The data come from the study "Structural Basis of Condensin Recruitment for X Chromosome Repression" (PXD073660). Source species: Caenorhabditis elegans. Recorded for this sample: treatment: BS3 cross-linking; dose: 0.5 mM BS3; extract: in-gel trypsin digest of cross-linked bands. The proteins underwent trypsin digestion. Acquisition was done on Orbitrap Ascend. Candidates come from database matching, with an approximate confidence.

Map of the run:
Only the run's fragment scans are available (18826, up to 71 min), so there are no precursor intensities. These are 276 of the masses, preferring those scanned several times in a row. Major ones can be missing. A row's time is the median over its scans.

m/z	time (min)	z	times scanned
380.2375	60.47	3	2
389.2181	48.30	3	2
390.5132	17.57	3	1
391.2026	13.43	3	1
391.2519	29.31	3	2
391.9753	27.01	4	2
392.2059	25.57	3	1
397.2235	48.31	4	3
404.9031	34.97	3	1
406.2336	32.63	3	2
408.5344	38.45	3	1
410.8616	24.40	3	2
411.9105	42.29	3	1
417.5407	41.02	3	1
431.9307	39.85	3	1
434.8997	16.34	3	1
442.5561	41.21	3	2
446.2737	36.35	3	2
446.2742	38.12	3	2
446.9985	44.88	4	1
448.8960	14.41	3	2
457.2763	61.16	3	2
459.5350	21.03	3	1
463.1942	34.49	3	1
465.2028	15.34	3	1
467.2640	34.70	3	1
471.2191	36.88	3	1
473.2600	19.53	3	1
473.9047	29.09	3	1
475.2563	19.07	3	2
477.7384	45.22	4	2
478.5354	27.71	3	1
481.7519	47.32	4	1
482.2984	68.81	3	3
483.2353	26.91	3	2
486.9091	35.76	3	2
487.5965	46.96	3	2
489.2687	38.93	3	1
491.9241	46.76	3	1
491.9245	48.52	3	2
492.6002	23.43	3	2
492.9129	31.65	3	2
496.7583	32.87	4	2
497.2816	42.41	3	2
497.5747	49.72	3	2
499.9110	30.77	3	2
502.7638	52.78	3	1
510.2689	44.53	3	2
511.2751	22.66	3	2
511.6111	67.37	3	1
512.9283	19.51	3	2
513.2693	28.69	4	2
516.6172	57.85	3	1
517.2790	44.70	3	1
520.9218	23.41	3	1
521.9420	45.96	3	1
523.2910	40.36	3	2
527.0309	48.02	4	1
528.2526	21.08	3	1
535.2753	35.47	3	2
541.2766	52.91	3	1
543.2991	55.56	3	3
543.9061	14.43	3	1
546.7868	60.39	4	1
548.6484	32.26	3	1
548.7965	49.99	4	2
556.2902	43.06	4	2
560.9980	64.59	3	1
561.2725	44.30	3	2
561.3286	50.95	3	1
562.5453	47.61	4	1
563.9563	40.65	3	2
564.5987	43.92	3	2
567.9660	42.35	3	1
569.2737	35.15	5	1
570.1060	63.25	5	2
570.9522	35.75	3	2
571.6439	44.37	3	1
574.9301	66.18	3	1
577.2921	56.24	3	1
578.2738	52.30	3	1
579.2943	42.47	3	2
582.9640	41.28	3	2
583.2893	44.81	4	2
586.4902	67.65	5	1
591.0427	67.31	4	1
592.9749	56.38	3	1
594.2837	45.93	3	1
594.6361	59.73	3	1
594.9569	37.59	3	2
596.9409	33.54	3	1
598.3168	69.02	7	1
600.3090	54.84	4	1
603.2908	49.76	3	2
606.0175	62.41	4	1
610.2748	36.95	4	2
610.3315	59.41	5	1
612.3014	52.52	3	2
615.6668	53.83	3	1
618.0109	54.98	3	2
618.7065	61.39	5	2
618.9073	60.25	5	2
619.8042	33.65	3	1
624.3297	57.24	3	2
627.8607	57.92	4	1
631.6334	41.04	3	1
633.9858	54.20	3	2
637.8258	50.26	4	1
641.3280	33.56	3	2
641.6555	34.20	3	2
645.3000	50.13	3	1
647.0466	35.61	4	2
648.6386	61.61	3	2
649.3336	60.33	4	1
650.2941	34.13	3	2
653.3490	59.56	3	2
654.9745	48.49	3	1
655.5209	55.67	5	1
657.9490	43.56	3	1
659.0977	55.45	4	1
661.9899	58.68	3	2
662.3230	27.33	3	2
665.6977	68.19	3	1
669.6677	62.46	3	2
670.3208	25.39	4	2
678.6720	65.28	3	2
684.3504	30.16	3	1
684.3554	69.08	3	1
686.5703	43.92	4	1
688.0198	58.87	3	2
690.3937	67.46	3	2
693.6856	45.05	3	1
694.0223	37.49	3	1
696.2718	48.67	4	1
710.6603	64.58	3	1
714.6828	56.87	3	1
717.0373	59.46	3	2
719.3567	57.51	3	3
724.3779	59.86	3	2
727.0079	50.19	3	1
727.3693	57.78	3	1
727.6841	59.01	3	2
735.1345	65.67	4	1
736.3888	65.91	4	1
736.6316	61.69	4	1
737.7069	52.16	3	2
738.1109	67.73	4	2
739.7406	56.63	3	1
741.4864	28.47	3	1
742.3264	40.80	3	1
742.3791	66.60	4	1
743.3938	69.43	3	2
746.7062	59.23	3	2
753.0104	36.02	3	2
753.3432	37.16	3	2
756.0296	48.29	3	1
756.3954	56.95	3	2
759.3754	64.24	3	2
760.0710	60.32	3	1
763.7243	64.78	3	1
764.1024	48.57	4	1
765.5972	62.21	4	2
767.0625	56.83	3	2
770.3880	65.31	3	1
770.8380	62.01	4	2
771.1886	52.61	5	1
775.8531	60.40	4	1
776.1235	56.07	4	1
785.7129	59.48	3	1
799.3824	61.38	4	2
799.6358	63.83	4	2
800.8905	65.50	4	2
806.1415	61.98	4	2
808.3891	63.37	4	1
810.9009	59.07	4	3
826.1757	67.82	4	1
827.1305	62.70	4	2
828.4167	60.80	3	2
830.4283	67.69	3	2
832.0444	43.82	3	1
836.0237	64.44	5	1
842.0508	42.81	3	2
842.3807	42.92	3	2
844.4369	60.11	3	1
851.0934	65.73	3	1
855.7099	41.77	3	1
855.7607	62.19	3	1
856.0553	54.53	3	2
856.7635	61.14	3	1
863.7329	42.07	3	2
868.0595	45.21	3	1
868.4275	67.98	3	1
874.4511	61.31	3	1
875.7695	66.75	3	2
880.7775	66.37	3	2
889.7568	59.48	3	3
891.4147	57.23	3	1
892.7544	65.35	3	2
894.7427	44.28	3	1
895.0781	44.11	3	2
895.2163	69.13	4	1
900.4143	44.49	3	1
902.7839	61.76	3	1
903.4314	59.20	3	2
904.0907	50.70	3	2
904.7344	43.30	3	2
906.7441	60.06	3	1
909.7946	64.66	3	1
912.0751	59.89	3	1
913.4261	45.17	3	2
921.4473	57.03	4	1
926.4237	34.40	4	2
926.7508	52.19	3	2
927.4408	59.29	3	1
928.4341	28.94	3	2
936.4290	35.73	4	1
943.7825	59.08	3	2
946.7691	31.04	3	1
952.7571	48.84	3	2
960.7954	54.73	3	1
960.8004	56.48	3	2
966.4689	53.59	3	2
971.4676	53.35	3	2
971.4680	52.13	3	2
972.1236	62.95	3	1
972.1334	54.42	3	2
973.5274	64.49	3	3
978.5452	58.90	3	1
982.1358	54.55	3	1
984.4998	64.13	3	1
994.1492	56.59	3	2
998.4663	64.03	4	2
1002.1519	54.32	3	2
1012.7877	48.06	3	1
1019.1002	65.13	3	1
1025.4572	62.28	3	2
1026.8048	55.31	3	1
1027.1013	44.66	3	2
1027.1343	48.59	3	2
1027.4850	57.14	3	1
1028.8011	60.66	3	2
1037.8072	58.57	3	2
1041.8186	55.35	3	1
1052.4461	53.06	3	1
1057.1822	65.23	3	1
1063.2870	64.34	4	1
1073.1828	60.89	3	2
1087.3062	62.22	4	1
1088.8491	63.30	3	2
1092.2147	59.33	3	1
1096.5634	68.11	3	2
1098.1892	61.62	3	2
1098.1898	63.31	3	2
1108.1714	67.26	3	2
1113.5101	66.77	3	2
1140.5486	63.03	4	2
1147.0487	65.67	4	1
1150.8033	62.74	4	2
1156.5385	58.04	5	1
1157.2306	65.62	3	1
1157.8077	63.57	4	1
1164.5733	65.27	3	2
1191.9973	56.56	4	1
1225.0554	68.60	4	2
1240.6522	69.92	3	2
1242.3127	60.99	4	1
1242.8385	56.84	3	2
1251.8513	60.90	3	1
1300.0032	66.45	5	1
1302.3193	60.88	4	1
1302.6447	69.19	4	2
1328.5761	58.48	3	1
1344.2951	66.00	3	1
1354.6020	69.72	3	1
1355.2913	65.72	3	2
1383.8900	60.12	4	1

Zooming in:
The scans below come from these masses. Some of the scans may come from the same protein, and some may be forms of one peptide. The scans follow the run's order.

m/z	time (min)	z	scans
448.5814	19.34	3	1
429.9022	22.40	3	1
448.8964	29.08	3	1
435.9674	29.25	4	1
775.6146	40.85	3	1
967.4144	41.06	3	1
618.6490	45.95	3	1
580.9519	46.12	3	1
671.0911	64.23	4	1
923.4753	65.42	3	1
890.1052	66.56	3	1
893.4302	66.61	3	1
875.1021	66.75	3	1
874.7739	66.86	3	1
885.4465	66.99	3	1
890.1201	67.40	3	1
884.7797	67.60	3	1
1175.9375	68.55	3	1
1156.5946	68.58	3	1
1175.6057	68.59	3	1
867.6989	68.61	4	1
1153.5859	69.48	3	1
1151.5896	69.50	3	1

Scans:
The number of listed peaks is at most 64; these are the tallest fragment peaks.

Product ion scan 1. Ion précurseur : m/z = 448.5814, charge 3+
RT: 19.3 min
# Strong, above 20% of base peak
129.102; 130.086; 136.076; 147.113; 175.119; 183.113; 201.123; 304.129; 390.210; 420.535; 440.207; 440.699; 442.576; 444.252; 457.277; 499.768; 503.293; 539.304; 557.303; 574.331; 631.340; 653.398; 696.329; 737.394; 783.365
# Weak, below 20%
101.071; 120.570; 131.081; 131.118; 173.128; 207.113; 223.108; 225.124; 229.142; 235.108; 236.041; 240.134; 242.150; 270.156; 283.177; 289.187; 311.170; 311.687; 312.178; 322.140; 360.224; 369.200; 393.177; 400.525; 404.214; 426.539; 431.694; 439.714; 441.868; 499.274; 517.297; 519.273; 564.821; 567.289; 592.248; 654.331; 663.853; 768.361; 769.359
Ranking:
  QSIQAK(cam)NLDAAK | 0.65
Protein: Condensin complex subunit dpy-26 (dpy-26, G5EGE9), if the peptide is right
Explained peaks:
* 101.071 = a1
* 129.102 = y1-H2O
* 130.086 = y1-NH3
* 147.113 = y1
* 201.123 = y2-NH3
* 289.187 = y3
* 311.170 = b3-H2O
* 404.214 = y4
* 442.576 = prec-H2O(3+)
* 444.252 = y8(2+)
* 499.274 = y9-H2O(2+)
* 499.768 = y9-NH3(2+)
* 517.297 = y5
* 519.273 = b9-H2O(2+)
* 564.821 = y10(2+)
* 631.340 = y6

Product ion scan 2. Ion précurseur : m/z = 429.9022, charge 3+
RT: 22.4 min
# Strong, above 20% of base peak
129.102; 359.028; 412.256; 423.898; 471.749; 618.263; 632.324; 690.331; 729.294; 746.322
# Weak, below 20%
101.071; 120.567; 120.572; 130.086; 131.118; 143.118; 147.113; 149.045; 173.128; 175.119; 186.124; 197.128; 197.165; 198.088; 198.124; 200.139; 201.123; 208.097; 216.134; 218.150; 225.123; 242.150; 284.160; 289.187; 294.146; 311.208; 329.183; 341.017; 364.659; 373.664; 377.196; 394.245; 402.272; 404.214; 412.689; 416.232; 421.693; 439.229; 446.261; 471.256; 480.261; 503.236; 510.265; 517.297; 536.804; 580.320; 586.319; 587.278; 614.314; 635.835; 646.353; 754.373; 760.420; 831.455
Ranking:
  QSIQAKN(deam)LDAAK | 0.99
Protein: Condensin complex subunit dpy-26 (dpy-26, G5EGE9)
Explained peaks:
* 101.071 = a1
* 129.102 = y1-H2O
* 130.086 = y1-NH3
* 147.113 = y1
* 198.088 = b2-H2O
* 200.139 = y2-H2O
* 201.123 = y2-NH3
* 218.150 = y2
* 289.187 = y3
* 329.183 = b3
* 377.196 = b7-H2O(2+)
* 404.214 = y4
* 416.232 = y8(2+)
* 423.898 = prec-H2O(3+)
* 439.229 = b4-H2O
* 471.256 = y9-H2O(2+)
* 471.749 = y9-NH3(2+)
* 480.261 = y9(2+)
* 510.265 = b5-H2O
* 517.297 = y5
* 536.804 = y10(2+)
* 580.320 = y11(2+)
* 614.314 = y6-H2O
* 632.324 = y6
* 754.373 = b7-NH3
* 760.420 = y7
* 831.455 = y8

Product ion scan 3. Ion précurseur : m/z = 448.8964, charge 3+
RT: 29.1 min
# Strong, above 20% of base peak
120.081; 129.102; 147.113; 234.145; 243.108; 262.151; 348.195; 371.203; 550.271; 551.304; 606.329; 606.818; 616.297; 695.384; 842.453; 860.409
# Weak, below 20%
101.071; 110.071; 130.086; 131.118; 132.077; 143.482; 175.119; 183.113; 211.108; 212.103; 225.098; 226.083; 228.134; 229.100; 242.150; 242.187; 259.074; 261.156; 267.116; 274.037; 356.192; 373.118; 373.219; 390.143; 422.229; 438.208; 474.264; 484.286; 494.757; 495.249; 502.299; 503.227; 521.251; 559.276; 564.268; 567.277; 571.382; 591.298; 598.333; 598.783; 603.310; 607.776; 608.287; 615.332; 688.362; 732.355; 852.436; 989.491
Ranking:
  INQM(ox)FPNIHSK | 0.99
Protein: Condensin complex subunit dpy-26 (dpy-26, G5EGE9)
Explained peaks:
* 101.071 = imm. Q
* 110.071 = imm. H
* 120.081 = imm. F
* 129.102 = y1-H2O
* 130.086 = y1-NH3
* 147.113 = y1
* 211.108 = b2-NH3
* 212.103 = int PN
* 225.098 = int HS
* 228.134 = b2
* 234.145 = y2
* 243.108 = int NQ
* 348.195 = y6(2+)
* 356.192 = b3
* 371.203 = y3
* 390.143 = int NQM(ox)
* 484.286 = y4
* 495.249 = y8(2+)
* 503.227 = b4
* 550.271 = y9-H2O(2+)
* 559.276 = y9(2+)
* 598.333 = y5
* 616.297 = y10(2+)
* 695.384 = y6
* 842.453 = y7
* 989.491 = y8

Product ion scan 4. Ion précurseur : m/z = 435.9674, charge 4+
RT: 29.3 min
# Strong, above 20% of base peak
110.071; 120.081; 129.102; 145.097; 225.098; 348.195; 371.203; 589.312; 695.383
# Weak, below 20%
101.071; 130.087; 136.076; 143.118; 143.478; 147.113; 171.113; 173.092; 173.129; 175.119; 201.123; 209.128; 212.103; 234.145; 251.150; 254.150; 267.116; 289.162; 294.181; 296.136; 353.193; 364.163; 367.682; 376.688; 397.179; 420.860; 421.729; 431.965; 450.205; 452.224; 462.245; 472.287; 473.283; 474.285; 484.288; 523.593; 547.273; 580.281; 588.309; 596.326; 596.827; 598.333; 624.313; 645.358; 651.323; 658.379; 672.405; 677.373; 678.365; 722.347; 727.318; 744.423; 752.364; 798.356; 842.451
Relative to scan 3, the neutral mass is about 396.17 Da heavier. Shared peaks include that scan's y1, y2, y3, y4, y5, y6, y6(2+) and y7. Moved by the same mass: scan 3's b2 to 624.313 (b6 here), b3 to 752.364 (b7 here).
Ranking:
  TASHINQM(ox)FPNIHSK | 0.99
Protein: Condensin complex subunit dpy-26 (dpy-26, G5EGE9)
Explained peaks:
* 101.071 = imm. Q
* 110.071 = imm. H
* 120.081 = imm. F
* 129.102 = y1-H2O
* 130.087 = y1-NH3
* 145.097 = a2
* 147.113 = y1
* 173.092 = b2
* 212.103 = int PN
* 225.098 = int SH
* 234.145 = y2
* 251.150 = int HI
* 296.136 = int ASH
* 348.195 = y6(2+)
* 353.193 = y3-H2O
* 367.682 = b7-H2O(2+)
* 371.203 = y3
* 376.688 = b7(2+)
* 397.179 = b4
* 421.729 = y7(2+)
* 450.205 = b8(2+)
* 452.224 = int SHIN
* 462.245 = int PNIH
* 484.288 = y4
* 523.593 = y13(3+)
* 547.273 = y14(3+)
* 598.333 = y5
* 624.313 = b6
* 677.373 = y6-H2O
* 695.383 = y6
* 752.364 = b7
* 842.451 = y7

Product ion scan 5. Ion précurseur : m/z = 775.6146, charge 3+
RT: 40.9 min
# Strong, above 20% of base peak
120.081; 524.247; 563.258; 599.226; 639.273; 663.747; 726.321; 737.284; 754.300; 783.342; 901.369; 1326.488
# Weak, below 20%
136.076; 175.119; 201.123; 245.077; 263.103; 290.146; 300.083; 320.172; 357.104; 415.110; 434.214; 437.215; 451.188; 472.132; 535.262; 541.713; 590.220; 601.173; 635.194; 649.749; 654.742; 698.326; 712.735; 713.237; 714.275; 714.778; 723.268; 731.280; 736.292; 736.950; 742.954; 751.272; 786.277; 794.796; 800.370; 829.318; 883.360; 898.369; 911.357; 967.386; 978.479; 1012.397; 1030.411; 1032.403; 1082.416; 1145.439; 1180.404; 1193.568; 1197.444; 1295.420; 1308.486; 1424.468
Ranking:
  RYGGEYGDS(ph)DDEFDDSFDR | 0.99
Protein: Condensin complex subunit dpy-26 (dpy-26, G5EGE9)
Explained peaks:
* 120.081 = imm. F
* 136.076 = imm. Y
* 175.119 = y1
* 245.077 = int DE
* 263.103 = int FD
* 290.146 = y2
* 320.172 = b2
* 434.214 = b4
* 437.215 = y3
* 451.188 = y7(2+)
* 524.247 = y4
* 535.262 = a5
* 541.713 = b10-H3PO4(2+)
* 563.258 = b5
* 599.226 = b11-H3PO4(2+)
* 639.273 = y5
* 663.747 = b12-H3PO4(2+)
* 698.326 = a6
* 712.735 = b12(2+)
* 713.237 = b12(2+) 13C
* 726.321 = b6
* 736.292 = y6-H2O
* 742.954 = prec-H3PO4(3+)
* 751.272 = y13-H3PO4(2+)
* 754.300 = y6
* 783.342 = b7
* 786.277 = b13(2+)
* 794.796 = b14-H3PO4(2+)
* 883.360 = y7-H2O
* 898.369 = b8
* 901.369 = y7
* 967.386 = b9-H3PO4
* 1012.397 = y8-H2O
* 1030.411 = y8
* 1082.416 = b10-H3PO4
* 1145.439 = y9
* 1180.404 = b10
* 1197.444 = b11-H3PO4
* 1295.420 = b11
* 1326.488 = b12-H3PO4
* 1424.468 = b12

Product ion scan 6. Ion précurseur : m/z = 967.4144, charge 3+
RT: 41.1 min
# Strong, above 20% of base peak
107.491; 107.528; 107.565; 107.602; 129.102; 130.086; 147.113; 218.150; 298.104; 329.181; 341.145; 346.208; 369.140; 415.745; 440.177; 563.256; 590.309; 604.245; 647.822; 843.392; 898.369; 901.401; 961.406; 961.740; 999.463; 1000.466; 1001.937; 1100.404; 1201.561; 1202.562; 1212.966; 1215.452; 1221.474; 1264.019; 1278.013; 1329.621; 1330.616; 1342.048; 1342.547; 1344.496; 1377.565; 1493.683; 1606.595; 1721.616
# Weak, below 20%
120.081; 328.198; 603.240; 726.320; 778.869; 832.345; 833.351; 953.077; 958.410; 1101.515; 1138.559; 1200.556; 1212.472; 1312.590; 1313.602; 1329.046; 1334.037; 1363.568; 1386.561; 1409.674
Compared with scan 5, the neutral mass is about 575.40 Da heavier. Shared peaks include scan 5's b5, b6 and b8.
Ranking:
  RYGGEYGDSDDEFDDSFDRQSIQAK | 0.99
Protein: Condensin complex subunit dpy-26 (dpy-26, G5EGE9)
Explained peaks:
* 120.081 = imm. F
* 129.102 = y1-H2O
* 130.086 = y1-NH3
* 147.113 = y1
* 218.150 = y2
* 328.198 = y3-H2O
* 329.181 = y3-NH3
* 346.208 = y3
* 415.745 = y7(2+)
* 563.256 = b5
* 590.309 = y10(2+)
* 647.822 = y11(2+)
* 726.320 = b6
* 778.869 = y13(2+)
* 843.392 = y14(2+)
* 898.369 = b8
* 958.410 = y16(2+)
* 961.406 = prec-H2O(3+)
* 961.740 = prec-NH3(3+)
* 1001.937 = y17(2+)
* 1212.472 = b21-H2O(2+)
* 1212.966 = b21-NH3(2+)
* 1215.452 = b11
* 1221.474 = b21(2+)
* 1278.013 = b22(2+)
* 1342.048 = b23(2+)
* 1342.547 = b23(2+) 13C
* 1344.496 = b12
* 1363.568 = y24-H2O(2+)
* 1377.565 = b24(2+)
* 1409.674 = y12
* 1606.595 = b14
* 1721.616 = b15

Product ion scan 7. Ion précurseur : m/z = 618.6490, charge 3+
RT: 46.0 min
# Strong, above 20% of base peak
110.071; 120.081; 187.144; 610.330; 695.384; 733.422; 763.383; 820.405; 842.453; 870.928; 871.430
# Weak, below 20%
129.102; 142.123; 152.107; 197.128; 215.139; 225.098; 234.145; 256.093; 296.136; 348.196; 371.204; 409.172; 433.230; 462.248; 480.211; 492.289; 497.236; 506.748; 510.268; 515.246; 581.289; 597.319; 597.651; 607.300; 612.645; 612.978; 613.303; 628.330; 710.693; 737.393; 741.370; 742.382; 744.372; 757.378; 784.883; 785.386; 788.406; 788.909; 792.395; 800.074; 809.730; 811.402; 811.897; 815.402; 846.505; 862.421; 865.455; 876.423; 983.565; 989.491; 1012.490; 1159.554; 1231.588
Against scan 4, the neutral mass is about 113.08 Da heavier. Recurring here: that scan's y2, y3, y6, y6(2+) and y7. Moved by the same mass, divided by the ion's charge: scan 4's b4 to 510.268 (b5 here), b6 to 737.393 (b7 here), b7 to 865.455 (b8 here), b7(2+) to 433.230 (b8(2+) here), b8(2+) to 506.748 (b9(2+) here).
Ranking:
  LTASHINQM(ox)FPNIHSK | 0.99
Protein: Condensin complex subunit dpy-26 (dpy-26, G5EGE9)
Explained peaks:
* 110.071 = imm. H
* 120.081 = imm. F
* 129.102 = y1-H2O
* 187.144 = a2
* 197.128 = b2-H2O
* 215.139 = b2
* 225.098 = int SH
* 234.145 = y2
* 296.136 = int ASH
* 348.196 = y6(2+)
* 371.204 = y3
* 433.230 = b8(2+)
* 462.248 = int PNIH
* 506.748 = b9(2+)
* 510.268 = b5
* 597.319 = prec-CH4SO(3+)
* 597.651 = prec-CH4SO(3+) 13C
* 612.645 = prec-H2O(3+)
* 612.978 = prec-NH3(3+)
* 695.384 = y6
* 737.393 = b7
* 741.370 = y12(2+)
* 784.883 = y13(2+)
* 785.386 = y13(2+) 13C
* 788.406 = y14-CH4SO(2+)
* 788.909 = y14-CH4SO(2+) 13C
* 811.402 = y14-H2O(2+)
* 811.897 = y14-NH3(2+)
* 820.405 = y14(2+)
* 842.453 = y7
* 862.421 = y15-NH3(2+)
* 865.455 = b8
* 870.928 = y15(2+)
* 871.430 = y15(2+) 13C
* 989.491 = y8
* 1012.490 = b9
* 1159.554 = b10
* 1231.588 = y10

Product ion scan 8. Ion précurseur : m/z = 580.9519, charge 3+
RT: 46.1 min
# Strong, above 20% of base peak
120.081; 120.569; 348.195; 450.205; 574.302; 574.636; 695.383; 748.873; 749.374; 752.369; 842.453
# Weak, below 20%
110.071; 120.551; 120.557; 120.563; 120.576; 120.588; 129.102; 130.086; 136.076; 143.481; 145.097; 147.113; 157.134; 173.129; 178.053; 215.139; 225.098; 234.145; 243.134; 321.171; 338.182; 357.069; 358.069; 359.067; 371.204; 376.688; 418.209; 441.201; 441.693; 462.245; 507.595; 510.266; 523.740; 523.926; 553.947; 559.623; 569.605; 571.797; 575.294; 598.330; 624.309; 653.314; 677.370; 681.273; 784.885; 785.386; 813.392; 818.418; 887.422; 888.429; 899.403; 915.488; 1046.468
Same neutral mass as scan 4, in a different charge state, but 17 min later. The peaks in common include scan 4's b8(2+), y1, y2, y3, y5, y6, y6(2+) and y7.
Ranking:
  TASHINQM(ox)FPNIHSK | 0.99
Protein: Condensin complex subunit dpy-26 (dpy-26, G5EGE9)
Explained peaks:
* 110.071 = imm. H
* 120.081 = imm. F
* 129.102 = y1-H2O
* 130.086 = y1-NH3
* 145.097 = a2
* 147.113 = y1
* 225.098 = int SH
* 234.145 = y2
* 338.182 = int SHI
* 348.195 = y6(2+)
* 371.204 = y3
* 376.688 = b7(2+)
* 441.201 = b8-H2O(2+)
* 441.693 = b8-NH3(2+)
* 450.205 = b8(2+)
* 462.245 = int PNIH
* 510.266 = b5
* 523.740 = b9(2+)
* 559.623 = prec-CH4SO(3+)
* 598.330 = y5
* 624.309 = b6
* 677.370 = y6-H2O
* 695.383 = y6
* 752.369 = b7
* 784.885 = y13(2+)
* 785.386 = y13(2+) 13C
* 842.453 = y7
* 899.403 = b8
* 1046.468 = b9

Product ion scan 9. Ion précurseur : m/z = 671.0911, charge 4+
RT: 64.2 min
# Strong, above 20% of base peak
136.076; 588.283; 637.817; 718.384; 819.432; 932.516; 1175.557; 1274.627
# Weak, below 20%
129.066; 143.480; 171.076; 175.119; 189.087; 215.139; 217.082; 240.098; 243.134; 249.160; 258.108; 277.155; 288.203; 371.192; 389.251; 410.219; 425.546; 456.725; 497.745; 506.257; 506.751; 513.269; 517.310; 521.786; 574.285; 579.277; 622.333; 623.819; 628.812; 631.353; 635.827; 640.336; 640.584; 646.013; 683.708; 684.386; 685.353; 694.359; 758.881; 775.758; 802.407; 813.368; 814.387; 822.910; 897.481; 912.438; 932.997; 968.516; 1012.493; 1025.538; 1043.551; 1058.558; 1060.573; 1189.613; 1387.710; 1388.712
Ranking:
  TDSLSM(cam)PSIQYVLEQLTSNQTLR | 0.20
  (cam)-TDSLSMPSIQYVLEQLTSNQTLR | 0.20
  TDSLSMPSIQYVLE(cam)QLTSNQTLR | 0.15
  TD(cam)SLSMPSIQYVLEQLTSNQTLR | 0.05
The peaks do not settle the modification site.
Protein: Condensin complex subunit dpy-26 (dpy-26, G5EGE9), if the peptide is right
Explained peaks, assuming the first:
* 136.076 = imm. Y
* 175.119 = y1
* 189.087 = a2
* 215.139 = int LT
* 217.082 = b2
* 240.098 = int EQ-H2O
* 243.134 = int LE
* 258.108 = int EQ
* 288.203 = y2
* 371.192 = int LEQ
* 389.251 = y3
* 410.219 = y7(2+)
* 517.310 = y4
* 521.786 = y9-H2O(2+)
* 631.353 = y5
* 718.384 = y6
* 802.407 = y7-NH3
* 819.432 = y7
* 932.516 = y8
* 1043.551 = y9-NH3
* 1060.573 = y9
* 1189.613 = y10

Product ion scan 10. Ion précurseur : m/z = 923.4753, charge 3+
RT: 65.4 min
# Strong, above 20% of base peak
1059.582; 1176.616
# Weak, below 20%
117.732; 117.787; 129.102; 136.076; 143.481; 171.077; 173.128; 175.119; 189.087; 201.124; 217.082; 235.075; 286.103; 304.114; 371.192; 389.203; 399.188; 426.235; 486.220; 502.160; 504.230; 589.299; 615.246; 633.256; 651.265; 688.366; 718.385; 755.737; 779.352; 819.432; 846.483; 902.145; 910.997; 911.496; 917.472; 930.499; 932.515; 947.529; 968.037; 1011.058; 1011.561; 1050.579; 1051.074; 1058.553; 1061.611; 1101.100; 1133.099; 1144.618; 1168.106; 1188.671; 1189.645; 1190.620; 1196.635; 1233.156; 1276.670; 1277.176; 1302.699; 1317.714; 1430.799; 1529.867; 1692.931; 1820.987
Ranking: none found

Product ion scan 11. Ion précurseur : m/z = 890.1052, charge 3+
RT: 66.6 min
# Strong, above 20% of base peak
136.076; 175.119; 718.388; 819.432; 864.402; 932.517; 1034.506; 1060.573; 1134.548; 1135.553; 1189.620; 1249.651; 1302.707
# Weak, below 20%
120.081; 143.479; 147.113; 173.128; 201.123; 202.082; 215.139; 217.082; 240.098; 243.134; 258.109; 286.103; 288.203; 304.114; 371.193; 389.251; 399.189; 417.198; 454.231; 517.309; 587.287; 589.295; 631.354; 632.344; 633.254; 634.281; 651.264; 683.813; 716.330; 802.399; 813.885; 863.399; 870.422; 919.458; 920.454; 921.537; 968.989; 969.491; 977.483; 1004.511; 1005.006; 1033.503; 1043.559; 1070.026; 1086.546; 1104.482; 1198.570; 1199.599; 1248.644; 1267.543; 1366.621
Ranking:
  TDSLSM(ox)PS(fo)IQYVLEQLTSNQTLR | 0.85
Protein: Condensin complex subunit dpy-26 (dpy-26, G5EGE9)
Explained peaks:
* 136.076 = imm. Y
* 173.128 = int SL-CO
* 175.119 = y1
* 201.123 = int SL
* 202.082 = int SN
* 215.139 = int LT
* 217.082 = b2
* 240.098 = int EQ-H2O
* 243.134 = int LE
* 258.109 = int EQ
* 286.103 = b3-H2O
* 288.203 = y2
* 304.114 = b3
* 371.193 = int LEQ
* 389.251 = y3
* 399.189 = b4-H2O
* 417.198 = b4
* 454.231 = int PS(fo)IQ
* 517.309 = y4
* 631.354 = y5
* 633.254 = b6-H2O
* 651.264 = b6
* 718.388 = y6
* 802.399 = y7-NH3
* 819.432 = y7
* 932.517 = y8
* 1060.573 = y9
* 1104.482 = b10
* 1189.620 = y10
* 1267.543 = b11
* 1302.707 = y11
* 1366.621 = b12

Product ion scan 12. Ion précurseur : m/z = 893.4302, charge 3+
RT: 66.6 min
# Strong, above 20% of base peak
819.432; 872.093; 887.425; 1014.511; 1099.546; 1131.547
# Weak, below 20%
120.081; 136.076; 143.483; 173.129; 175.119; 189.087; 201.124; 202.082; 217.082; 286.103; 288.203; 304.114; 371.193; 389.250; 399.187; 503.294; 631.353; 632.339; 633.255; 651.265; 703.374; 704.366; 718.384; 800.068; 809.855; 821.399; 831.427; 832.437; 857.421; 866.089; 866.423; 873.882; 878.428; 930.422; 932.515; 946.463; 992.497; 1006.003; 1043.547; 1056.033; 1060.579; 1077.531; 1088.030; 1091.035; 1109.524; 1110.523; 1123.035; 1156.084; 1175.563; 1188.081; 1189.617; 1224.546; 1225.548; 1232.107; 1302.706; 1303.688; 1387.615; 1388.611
Ranking: not identified

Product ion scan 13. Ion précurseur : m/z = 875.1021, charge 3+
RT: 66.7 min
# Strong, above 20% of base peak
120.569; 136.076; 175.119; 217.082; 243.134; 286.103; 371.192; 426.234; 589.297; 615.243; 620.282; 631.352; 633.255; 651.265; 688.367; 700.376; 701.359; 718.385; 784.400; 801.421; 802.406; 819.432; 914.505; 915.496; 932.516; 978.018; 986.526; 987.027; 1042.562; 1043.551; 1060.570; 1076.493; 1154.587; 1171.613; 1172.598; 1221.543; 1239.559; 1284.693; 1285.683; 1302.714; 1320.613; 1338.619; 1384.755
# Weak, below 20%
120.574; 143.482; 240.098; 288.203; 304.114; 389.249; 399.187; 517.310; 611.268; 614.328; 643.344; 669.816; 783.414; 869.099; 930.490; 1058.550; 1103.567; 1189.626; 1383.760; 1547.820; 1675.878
Ranking: no confident match

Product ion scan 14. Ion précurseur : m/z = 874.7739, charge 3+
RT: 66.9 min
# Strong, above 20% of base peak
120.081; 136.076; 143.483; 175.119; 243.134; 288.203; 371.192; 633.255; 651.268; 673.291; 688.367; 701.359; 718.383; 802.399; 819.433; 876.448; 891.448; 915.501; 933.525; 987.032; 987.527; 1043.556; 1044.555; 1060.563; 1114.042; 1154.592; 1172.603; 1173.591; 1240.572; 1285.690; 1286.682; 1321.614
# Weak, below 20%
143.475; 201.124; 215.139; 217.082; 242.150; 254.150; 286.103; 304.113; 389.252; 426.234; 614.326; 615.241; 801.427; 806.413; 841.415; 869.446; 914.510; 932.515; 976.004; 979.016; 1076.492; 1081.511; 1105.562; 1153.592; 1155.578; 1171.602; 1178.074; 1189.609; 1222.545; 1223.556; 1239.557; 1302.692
Ranking: no peptide assigned

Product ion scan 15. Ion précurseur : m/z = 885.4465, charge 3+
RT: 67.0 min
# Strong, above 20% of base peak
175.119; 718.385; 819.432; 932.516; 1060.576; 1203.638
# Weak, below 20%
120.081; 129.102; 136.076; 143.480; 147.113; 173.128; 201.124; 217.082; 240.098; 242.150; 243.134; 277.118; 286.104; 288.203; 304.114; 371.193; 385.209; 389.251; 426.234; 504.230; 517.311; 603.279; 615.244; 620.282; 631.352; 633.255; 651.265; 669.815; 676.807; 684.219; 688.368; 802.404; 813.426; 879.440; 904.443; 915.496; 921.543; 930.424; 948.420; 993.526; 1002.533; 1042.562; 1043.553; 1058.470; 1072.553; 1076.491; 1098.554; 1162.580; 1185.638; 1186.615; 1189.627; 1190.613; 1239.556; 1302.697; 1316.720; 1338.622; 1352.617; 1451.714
Compared with scan 11, this peptide measures about 13.98 Da lighter. Recurring here: scan 11's y2, y3, y4, y5, y6, y7, y8 and y9.
Ranking:
  TDSLSM(ox)PSIQYVLE(me)QLTSNQTLR | 0.90
Protein: Condensin complex subunit dpy-26 (dpy-26, G5EGE9)
Explained peaks:
* 136.076 = imm. Y
* 173.128 = int SL-CO
* 175.119 = y1
* 201.124 = int SL
* 217.082 = b2
* 242.150 = int IQ
* 286.104 = b3-H2O
* 288.203 = y2
* 304.114 = b3
* 385.209 = int LE(me)Q
* 389.251 = y3
* 426.234 = int PSIQ
* 504.230 = b5
* 517.311 = y4
* 631.352 = y5
* 633.255 = b6-H2O
* 651.265 = b6
* 688.368 = int PSIQYV
* 718.385 = y6
* 802.404 = y7-NH3
* 813.426 = y21(3+)
* 819.432 = y7
* 879.440 = prec-H2O(3+)
* 915.496 = y8-NH3
* 930.424 = b9-H2O
* 932.516 = y8
* 1002.533 = y17(2+)
* 1042.562 = y9-H2O
* 1043.553 = y9-NH3
* 1060.576 = y9
* 1076.491 = b10
* 1186.615 = y10-NH3
* 1203.638 = y10
* 1239.556 = b11
* 1316.720 = y11
* 1338.622 = b12
* 1451.714 = b13

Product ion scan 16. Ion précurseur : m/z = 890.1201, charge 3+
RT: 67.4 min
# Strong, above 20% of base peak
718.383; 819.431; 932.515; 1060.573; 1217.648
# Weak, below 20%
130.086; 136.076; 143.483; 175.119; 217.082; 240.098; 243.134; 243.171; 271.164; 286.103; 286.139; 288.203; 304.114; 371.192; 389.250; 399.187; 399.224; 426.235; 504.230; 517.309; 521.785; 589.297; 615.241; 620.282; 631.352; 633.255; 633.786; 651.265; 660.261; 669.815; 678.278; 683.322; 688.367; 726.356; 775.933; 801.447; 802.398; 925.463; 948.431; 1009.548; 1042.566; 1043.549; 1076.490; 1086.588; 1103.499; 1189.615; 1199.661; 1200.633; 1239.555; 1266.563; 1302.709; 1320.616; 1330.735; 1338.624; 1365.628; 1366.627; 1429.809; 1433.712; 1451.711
The same precursor as scan 11. A modification may sit on another residue here, which would move the fragments between the two sites. Recurring here: scan 11's y4, y5, y6, y7, y8, y9, y10 and y11.
Ranking:
  (me2)-TDSLSM(ox)PSIQYVLEQLTSNQTLR | 0.90
Protein: Condensin complex subunit dpy-26 (dpy-26, G5EGE9)
Explained peaks:
* 130.086 = b1
* 136.076 = imm. Y
* 175.119 = y1
* 243.134 = int LE
* 288.203 = y2
* 371.192 = int LEQ
* 389.250 = y3
* 426.235 = int PSIQ
* 517.309 = y4
* 521.785 = y9-H2O(2+)
* 589.297 = int PSIQY
* 631.352 = y5
* 688.367 = int PSIQYV
* 718.383 = y6
* 802.398 = y7-NH3
* 819.431 = y7
* 932.515 = y8
* 1042.566 = y9-H2O
* 1043.549 = y9-NH3
* 1060.573 = y9
* 1189.615 = y10
* 1302.709 = y11

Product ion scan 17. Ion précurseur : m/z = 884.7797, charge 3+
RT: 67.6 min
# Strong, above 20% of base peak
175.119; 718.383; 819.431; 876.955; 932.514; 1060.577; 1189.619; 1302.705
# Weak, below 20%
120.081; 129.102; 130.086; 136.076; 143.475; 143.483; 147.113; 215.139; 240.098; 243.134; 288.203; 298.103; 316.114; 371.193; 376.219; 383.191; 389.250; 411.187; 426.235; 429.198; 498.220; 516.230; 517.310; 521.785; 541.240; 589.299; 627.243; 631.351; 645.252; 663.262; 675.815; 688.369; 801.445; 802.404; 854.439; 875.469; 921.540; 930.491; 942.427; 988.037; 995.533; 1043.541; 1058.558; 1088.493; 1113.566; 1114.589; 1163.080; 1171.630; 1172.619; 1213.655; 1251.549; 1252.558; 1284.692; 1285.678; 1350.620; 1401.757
Ranking:
  TDS(fo)LSMPSIQYVLEQLTSNQTLR | 0.25
  TDSLS(fo)MPSIQYVLEQLTSNQTLR | 0.25
  T(fo)DSLSMPSIQYVLEQLTSNQTLR | 0.25
The peaks do not settle the modification site.
Protein: Condensin complex subunit dpy-26 (dpy-26, G5EGE9), if the peptide is right
Explained peaks, assuming the first:
* 136.076 = imm. Y
* 175.119 = y1
* 215.139 = int LT
* 243.134 = int LE
* 288.203 = y2
* 371.193 = int LEQ
* 376.219 = int YVL
* 389.250 = y3
* 426.235 = int PSIQ
* 517.310 = y4
* 521.785 = y9-H2O(2+)
* 589.299 = int PSIQY
* 631.351 = y5
* 645.252 = b6-H2O
* 663.262 = b6
* 688.369 = int PSIQYV
* 718.383 = y6
* 802.404 = y7-NH3
* 819.431 = y7
* 932.514 = y8
* 942.427 = b9-H2O
* 995.533 = y17(2+)
* 1043.541 = y9-NH3
* 1060.577 = y9
* 1088.493 = b10
* 1189.619 = y10
* 1251.549 = b11
* 1252.558 = b11 13C
* 1284.692 = y11-H2O
* 1285.678 = y11-NH3
* 1302.705 = y11
* 1350.620 = b12
* 1401.757 = y12

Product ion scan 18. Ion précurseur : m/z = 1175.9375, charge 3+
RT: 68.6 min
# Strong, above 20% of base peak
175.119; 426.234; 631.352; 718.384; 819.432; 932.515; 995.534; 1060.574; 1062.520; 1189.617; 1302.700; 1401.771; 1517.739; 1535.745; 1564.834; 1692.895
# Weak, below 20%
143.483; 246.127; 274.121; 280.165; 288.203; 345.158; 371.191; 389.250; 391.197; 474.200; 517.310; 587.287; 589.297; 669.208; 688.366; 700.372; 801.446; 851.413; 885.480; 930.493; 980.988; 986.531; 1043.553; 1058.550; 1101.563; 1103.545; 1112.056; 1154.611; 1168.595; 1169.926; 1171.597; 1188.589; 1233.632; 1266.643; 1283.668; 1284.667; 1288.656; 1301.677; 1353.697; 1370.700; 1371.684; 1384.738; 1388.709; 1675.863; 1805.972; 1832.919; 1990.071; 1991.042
Relative to scan 16, this peptide measures about 857.45 Da heavier. Recurring here: that scan's y4, y5, y6, y7, y8, y9, y10 and y11.
Ranking:
  C(cam)LAEILK(cm)TDSLSM(ox)PSIQYVLEQLTSNQTLR | 0.70
Protein: Condensin complex subunit dpy-26 (dpy-26, G5EGE9), if the peptide is right
Explained peaks:
* 175.119 = y1
* 246.127 = a2
* 274.121 = b2
* 288.203 = y2
* 345.158 = b3
* 371.191 = int LEQ
* 389.250 = y3
* 391.197 = int QYV
* 426.234 = int PSIQ
* 474.200 = b4
* 517.310 = y4
* 587.287 = b5
* 589.297 = int PSIQY
* 631.352 = y5
* 688.366 = int PSIQYV
* 700.372 = b6
* 718.384 = y6
* 819.432 = y7
* 932.515 = y8
* 986.531 = y17-H2O(2+)
* 995.534 = y17(2+)
* 1043.553 = y9-NH3
* 1060.574 = y9
* 1103.545 = b19-H2O(2+)
* 1169.926 = prec-H2O(3+)
* 1171.597 = y10-H2O
* 1189.617 = y10
* 1302.700 = y11
* 1371.684 = b12-H2O
* 1384.738 = y12-NH3
* 1401.771 = y12
* 1564.834 = y13
* 1675.863 = y14-NH3
* 1692.895 = y14
* 1805.972 = y15
* 1990.071 = y17

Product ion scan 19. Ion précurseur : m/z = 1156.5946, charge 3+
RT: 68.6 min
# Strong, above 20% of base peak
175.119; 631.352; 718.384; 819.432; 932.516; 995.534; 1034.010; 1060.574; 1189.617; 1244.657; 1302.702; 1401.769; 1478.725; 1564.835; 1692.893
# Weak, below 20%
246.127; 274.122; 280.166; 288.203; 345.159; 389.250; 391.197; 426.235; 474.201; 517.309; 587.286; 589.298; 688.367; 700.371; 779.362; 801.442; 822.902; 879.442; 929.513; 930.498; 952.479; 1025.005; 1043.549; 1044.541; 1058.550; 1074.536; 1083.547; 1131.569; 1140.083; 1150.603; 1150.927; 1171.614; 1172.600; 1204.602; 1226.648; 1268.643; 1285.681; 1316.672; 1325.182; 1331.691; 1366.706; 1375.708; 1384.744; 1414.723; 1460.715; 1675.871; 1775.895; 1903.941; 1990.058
Relative to scan 16, this peptide measures about 799.42 Da heavier. Recurring here: that scan's y4, y5, y6, y7, y8, y9, y10 and y11. Shifted by that mass: that scan's b1 to 929.513 (b8 here).
Ranking:
  C(cam)LAEILKTDSLSM(ox)PSIQYVLEQLTSNQTLR | 0.99
Protein: Condensin complex subunit dpy-26 (dpy-26, G5EGE9)
Explained peaks:
* 175.119 = y1
* 246.127 = a2
* 274.122 = b2
* 288.203 = y2
* 345.159 = b3
* 389.250 = y3
* 391.197 = int QYV
* 426.235 = int PSIQ
* 474.201 = b4
* 517.309 = y4
* 587.286 = b5
* 589.298 = int PSIQY
* 631.352 = y5
* 688.367 = int PSIQYV
* 700.371 = b6
* 718.384 = y6
* 819.432 = y7
* 822.902 = b15-H2O(2+)
* 879.442 = b16-H2O(2+)
* 929.513 = b8
* 932.516 = y8
* 952.479 = b17(2+)
* 995.534 = y17(2+)
* 1025.005 = b18-H2O(2+)
* 1034.010 = b18(2+)
* 1043.549 = y9-NH3
* 1044.541 = b9
* 1060.574 = y9
* 1074.536 = b19-H2O(2+)
* 1083.547 = b19(2+)
* 1131.569 = b10
* 1140.083 = b20(2+)
* 1150.603 = prec-H2O(3+)
* 1150.927 = prec-NH3(3+)
* 1171.614 = y10-H2O
* 1172.600 = y10-NH3
* 1189.617 = y10
* 1204.602 = b21(2+)
* 1226.648 = b11-H2O
* 1244.657 = b11
* 1268.643 = b22(2+)
* 1285.681 = y11-NH3
* 1302.702 = y11
* 1316.672 = b23-NH3(2+)
* 1325.182 = b23(2+)
* 1331.691 = b12
* 1366.706 = b24-H2O(2+)
* 1375.708 = b24(2+)
* 1384.744 = y12-NH3
* 1401.769 = y12
* 1414.723 = b13-CH4SO
* 1460.715 = b13-H2O
* 1478.725 = b13
* 1564.835 = y13
* 1675.871 = y14-NH3
* 1692.893 = y14
* 1775.895 = b16
* 1903.941 = b17
* 1990.058 = y17

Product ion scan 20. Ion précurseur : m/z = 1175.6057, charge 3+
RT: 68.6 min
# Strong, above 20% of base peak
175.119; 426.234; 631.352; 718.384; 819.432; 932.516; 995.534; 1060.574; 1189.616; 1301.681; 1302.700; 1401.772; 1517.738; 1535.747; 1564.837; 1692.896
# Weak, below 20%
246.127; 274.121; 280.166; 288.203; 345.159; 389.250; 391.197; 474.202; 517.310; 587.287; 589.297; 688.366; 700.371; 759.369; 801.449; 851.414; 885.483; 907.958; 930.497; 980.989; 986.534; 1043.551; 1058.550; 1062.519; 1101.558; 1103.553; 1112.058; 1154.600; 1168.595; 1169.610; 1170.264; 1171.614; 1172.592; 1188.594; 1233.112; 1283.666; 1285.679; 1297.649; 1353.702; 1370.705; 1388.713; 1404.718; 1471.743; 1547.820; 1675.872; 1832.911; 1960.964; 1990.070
Relative to scan 19, this peptide measures about 57.03 Da heavier. The peaks in common include scan 19's y9, y10, y11, y12, y13, y14, y17 and y17(2+). Shifted by that mass: that scan's b8 to 986.534, b9 to 1101.558, b10 to 1188.594, b11 to 1301.681, b12 to 1388.713.
Ranking:
  C(cam)LAEILK(cam)TDSLSM(ox)PSIQYVLEQLTSNQTLR | 0.75
Protein: Condensin complex subunit dpy-26 (dpy-26, G5EGE9), if the peptide is right
Explained peaks:
* 175.119 = y1
* 246.127 = a2
* 274.121 = b2
* 288.203 = y2
* 345.159 = b3
* 389.250 = y3
* 391.197 = int QYV
* 426.234 = int PSIQ
* 474.202 = b4
* 517.310 = y4
* 587.287 = b5
* 589.297 = int PSIQY
* 631.352 = y5
* 688.366 = int PSIQYV
* 700.371 = b6
* 718.384 = y6
* 759.369 = b13-H2O(2+)
* 819.432 = y7
* 851.414 = b15-H2O(2+)
* 885.483 = b7
* 907.958 = b16-H2O(2+)
* 932.516 = y8
* 980.989 = b17(2+)
* 986.534 = b8
* 995.534 = y17(2+)
* 1043.551 = y9-NH3
* 1060.574 = y9
* 1062.519 = b18(2+)
* 1101.558 = b9
* 1112.058 = b19(2+)
* 1168.595 = b20(2+)
* 1169.610 = prec-H2O(3+)
* 1171.614 = y10-H2O
* 1172.592 = y10-NH3
* 1188.594 = b10
* 1189.616 = y10
* 1233.112 = b21(2+)
* 1283.666 = b11-H2O
* 1285.679 = y11-NH3
* 1301.681 = b11
* 1302.700 = y11
* 1353.702 = b23(2+)
* 1370.705 = b12-H2O
* 1388.713 = b12
* 1401.772 = y12
* 1404.718 = y24-NH3(2+)
* 1471.743 = b13-CH4SO
* 1517.738 = b13-H2O
* 1535.747 = b13
* 1547.820 = y13-NH3
* 1564.837 = y13
* 1692.896 = y14
* 1832.911 = b16
* 1960.964 = b17
* 1990.070 = y17

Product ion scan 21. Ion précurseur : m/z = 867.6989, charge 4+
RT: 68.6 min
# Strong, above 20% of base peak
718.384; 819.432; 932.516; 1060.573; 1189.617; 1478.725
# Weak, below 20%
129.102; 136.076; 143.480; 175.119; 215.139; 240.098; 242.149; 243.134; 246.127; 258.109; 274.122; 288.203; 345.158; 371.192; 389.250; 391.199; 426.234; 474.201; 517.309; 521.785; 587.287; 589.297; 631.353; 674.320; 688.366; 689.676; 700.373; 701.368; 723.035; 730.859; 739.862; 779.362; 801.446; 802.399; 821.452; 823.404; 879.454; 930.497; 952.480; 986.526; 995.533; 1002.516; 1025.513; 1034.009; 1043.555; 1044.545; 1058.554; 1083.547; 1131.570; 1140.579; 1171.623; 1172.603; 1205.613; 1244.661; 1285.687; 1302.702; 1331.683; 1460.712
The same neutral mass as scan 19, at another charge and at about the same time. Recurring here: scan 19's y5, y6, y7, y8, y9, y10, y11 and y17(2+).
Ranking:
  C(cam)LAEILKTDSLSM(ox)PSIQYVLEQLTSNQTLR | 0.99
Protein: Condensin complex subunit dpy-26 (dpy-26, G5EGE9)
Explained peaks:
* 136.076 = imm. Y
* 175.119 = y1
* 215.139 = int LT
* 240.098 = int EQ-H2O
* 242.149 = int IQ
* 243.134 = int EI
* 246.127 = a2
* 258.109 = int EQ
* 274.122 = b2
* 288.203 = y2
* 345.158 = b3
* 371.192 = int LEQ
* 389.250 = y3
* 391.199 = int QYV
* 426.234 = int PSIQ
* 474.201 = b4
* 517.309 = y4
* 521.785 = y9-H2O(2+)
* 587.287 = b5
* 589.297 = int PSIQY
* 631.353 = y5
* 688.366 = int PSIQYV
* 700.373 = b6
* 718.384 = y6
* 730.859 = b13-H2O(2+)
* 739.862 = b13(2+)
* 802.399 = y7-NH3
* 819.432 = y7
* 932.516 = y8
* 952.480 = b17(2+)
* 986.526 = y17-H2O(2+)
* 995.533 = y17(2+)
* 1034.009 = b18(2+)
* 1043.555 = y9-NH3
* 1044.545 = b9
* 1060.573 = y9
* 1083.547 = b19(2+)
* 1131.570 = b10
* 1189.617 = y10
* 1244.661 = b11
* 1285.687 = y11-NH3
* 1302.702 = y11
* 1331.683 = b12
* 1460.712 = b13-H2O
* 1478.725 = b13

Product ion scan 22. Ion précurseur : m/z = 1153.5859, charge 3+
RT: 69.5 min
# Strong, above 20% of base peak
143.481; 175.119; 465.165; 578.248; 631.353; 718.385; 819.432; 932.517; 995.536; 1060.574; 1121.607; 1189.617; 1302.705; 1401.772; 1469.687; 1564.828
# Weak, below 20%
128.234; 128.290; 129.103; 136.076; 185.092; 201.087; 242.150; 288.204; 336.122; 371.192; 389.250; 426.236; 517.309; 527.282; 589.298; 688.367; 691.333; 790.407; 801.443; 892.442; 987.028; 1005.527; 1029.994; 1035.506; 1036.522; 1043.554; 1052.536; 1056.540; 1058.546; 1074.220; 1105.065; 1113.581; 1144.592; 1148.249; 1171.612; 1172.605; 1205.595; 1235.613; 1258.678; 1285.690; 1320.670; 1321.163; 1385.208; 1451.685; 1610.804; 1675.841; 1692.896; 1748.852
Compared with scan 19, this peptide measures about 9.03 Da lighter. The peaks in common include scan 19's y8, y9, y10, y11, y12, y13, y14 and y17(2+). Shifted by that mass: that scan's b4 to 465.165, b5 to 578.248, b6 to 691.333, b9 to 1035.506, b11 to 1235.613.
Ranking:
  C(triox)LAEILKTDSLSM(ox)PSIQYVLEQLTSNQTLR | 0.85
Protein: Condensin complex subunit dpy-26 (dpy-26, G5EGE9)
Explained peaks:
* 136.076 = imm. Y
* 175.119 = y1
* 185.092 = int PS
* 201.087 = int AE
* 242.150 = int IQ
* 288.204 = y2
* 336.122 = b3
* 371.192 = int LEQ
* 389.250 = y3
* 426.236 = int PSIQ
* 465.165 = b4
* 517.309 = y4
* 578.248 = b5
* 589.298 = int PSIQY
* 631.353 = y5
* 688.367 = int PSIQYV
* 691.333 = b6
* 718.385 = y6
* 819.432 = b7
* 932.517 = y8
* 987.028 = y17-NH3(2+)
* 995.536 = y17(2+)
* 1035.506 = b9
* 1043.554 = y9-NH3
* 1060.574 = y9
* 1171.612 = y10-H2O
* 1172.605 = y10-H2O 13C
* 1189.617 = y10
* 1235.613 = b11
* 1302.705 = y11
* 1320.670 = b23(2+)
* 1321.163 = b23(2+) 13C
* 1401.772 = y12
* 1451.685 = b13-H2O
* 1469.687 = b13
* 1564.828 = y13
* 1692.896 = y14
* 1748.852 = b16-H2O

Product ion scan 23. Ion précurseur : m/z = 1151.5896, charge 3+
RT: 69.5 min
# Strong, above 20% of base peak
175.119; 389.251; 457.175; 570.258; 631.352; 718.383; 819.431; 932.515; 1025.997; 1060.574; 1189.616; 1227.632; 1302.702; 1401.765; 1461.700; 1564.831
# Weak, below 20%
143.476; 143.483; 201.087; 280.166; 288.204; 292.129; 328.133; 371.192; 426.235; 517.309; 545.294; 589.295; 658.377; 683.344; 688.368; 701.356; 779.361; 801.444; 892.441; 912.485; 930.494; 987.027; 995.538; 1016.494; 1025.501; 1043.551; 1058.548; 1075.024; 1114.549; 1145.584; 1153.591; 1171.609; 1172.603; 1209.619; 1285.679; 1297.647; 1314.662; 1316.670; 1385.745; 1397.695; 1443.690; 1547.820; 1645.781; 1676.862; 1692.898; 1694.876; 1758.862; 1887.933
Ranking:
  C(cam)LAEILKTDSLSMPSIQYVLEQLTSNQTLR via the M+1 peak | 0.90
Protein: Condensin complex subunit dpy-26 (dpy-26, G5EGE9)
Explained peaks:
* 175.119 = y1
* 201.087 = int AE
* 288.204 = y2
* 292.129 = int QY
* 371.192 = int LEQ
* 389.251 = y3
* 426.235 = int PSIQ
* 517.309 = y4
* 589.295 = int PSIQY
* 631.352 = y5
* 688.368 = int PSIQYV
* 701.356 = y6-NH3
* 718.383 = y6
* 819.431 = y7
* 912.485 = b8-NH3
* 932.515 = y8
* 987.027 = y17-NH3(2+)
* 995.538 = y17(2+)
* 1043.551 = y9-NH3
* 1060.574 = y9
* 1114.549 = b10-NH3
* 1145.584 = prec-NH3(3+)
* 1171.609 = y10-H2O
* 1172.603 = y10-H2O 13C
* 1189.616 = y10
* 1227.632 = b11-NH3
* 1285.679 = y11-NH3
* 1302.702 = y11
* 1314.662 = b12-NH3
* 1401.765 = y12
* 1564.831 = y13
* 1692.898 = y14

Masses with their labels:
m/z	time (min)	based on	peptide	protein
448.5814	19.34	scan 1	QSIQAK(cam)NLDAAK (uncertain)	dpy-26, if the peptide is right
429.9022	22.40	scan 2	QSIQAKN(deam)LDAAK	dpy-26
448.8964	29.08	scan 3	INQM(ox)FPNIHSK	dpy-26
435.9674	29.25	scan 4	TASHINQM(ox)FPNIHSK	dpy-26
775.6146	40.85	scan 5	RYGGEYGDS(ph)DDEFDDSFDR	dpy-26
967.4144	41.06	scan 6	RYGGEYGDSDDEFDDSFDRQSIQAK	dpy-26
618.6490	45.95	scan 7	LTASHINQM(ox)FPNIHSK	dpy-26
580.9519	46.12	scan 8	TASHINQM(ox)FPNIHSK	dpy-26
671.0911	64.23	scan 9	TDSLSM(cam)PSIQYVLEQLTSNQTLR (only a guess)	dpy-26, if the peptide is right
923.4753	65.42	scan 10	no label	-
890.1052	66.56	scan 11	TDSLSM(ox)PS(fo)IQYVLEQLTSNQTLR	dpy-26
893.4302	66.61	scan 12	no label	-
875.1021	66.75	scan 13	no label	-
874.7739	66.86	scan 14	no label	-
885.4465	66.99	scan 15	TDSLSM(ox)PSIQYVLE(me)QLTSNQTLR	dpy-26
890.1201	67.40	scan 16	(me2)-TDSLSM(ox)PSIQYVLEQLTSNQTLR	dpy-26
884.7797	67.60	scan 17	TDS(fo)LSMPSIQYVLEQLTSNQTLR (only a guess)	dpy-26, if the peptide is right
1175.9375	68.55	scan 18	C(cam)LAEILK(cm)TDSLSM(ox)PSIQYVLEQLTSNQTLR (uncertain)	dpy-26, if the peptide is right
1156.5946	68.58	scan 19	C(cam)LAEILKTDSLSM(ox)PSIQYVLEQLTSNQTLR	dpy-26
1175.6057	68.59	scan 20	C(cam)LAEILK(cam)TDSLSM(ox)PSIQYVLEQLTSNQTLR (uncertain)	dpy-26, if the peptide is right
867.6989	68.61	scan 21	C(cam)LAEILKTDSLSM(ox)PSIQYVLEQLTSNQTLR	dpy-26
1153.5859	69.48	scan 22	C(triox)LAEILKTDSLSM(ox)PSIQYVLEQLTSNQTLR	dpy-26
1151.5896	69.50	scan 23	C(cam)LAEILKTDSLSMPSIQYVLEQLTSNQTLR via the M+1 peak	dpy-26

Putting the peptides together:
- Scans 2, 3, 4, 5, 6, 7, 8, 11, 15, 16, 19, 21, 22 and 23: 8 peptides of Condensin complex subunit dpy-26 (dpy-26, G5EGE9). These scans cover residues 961-1007 and 1011-1040 of its 1263 residues. Scans 1, 9, 17, 18 and 20 may belong here too.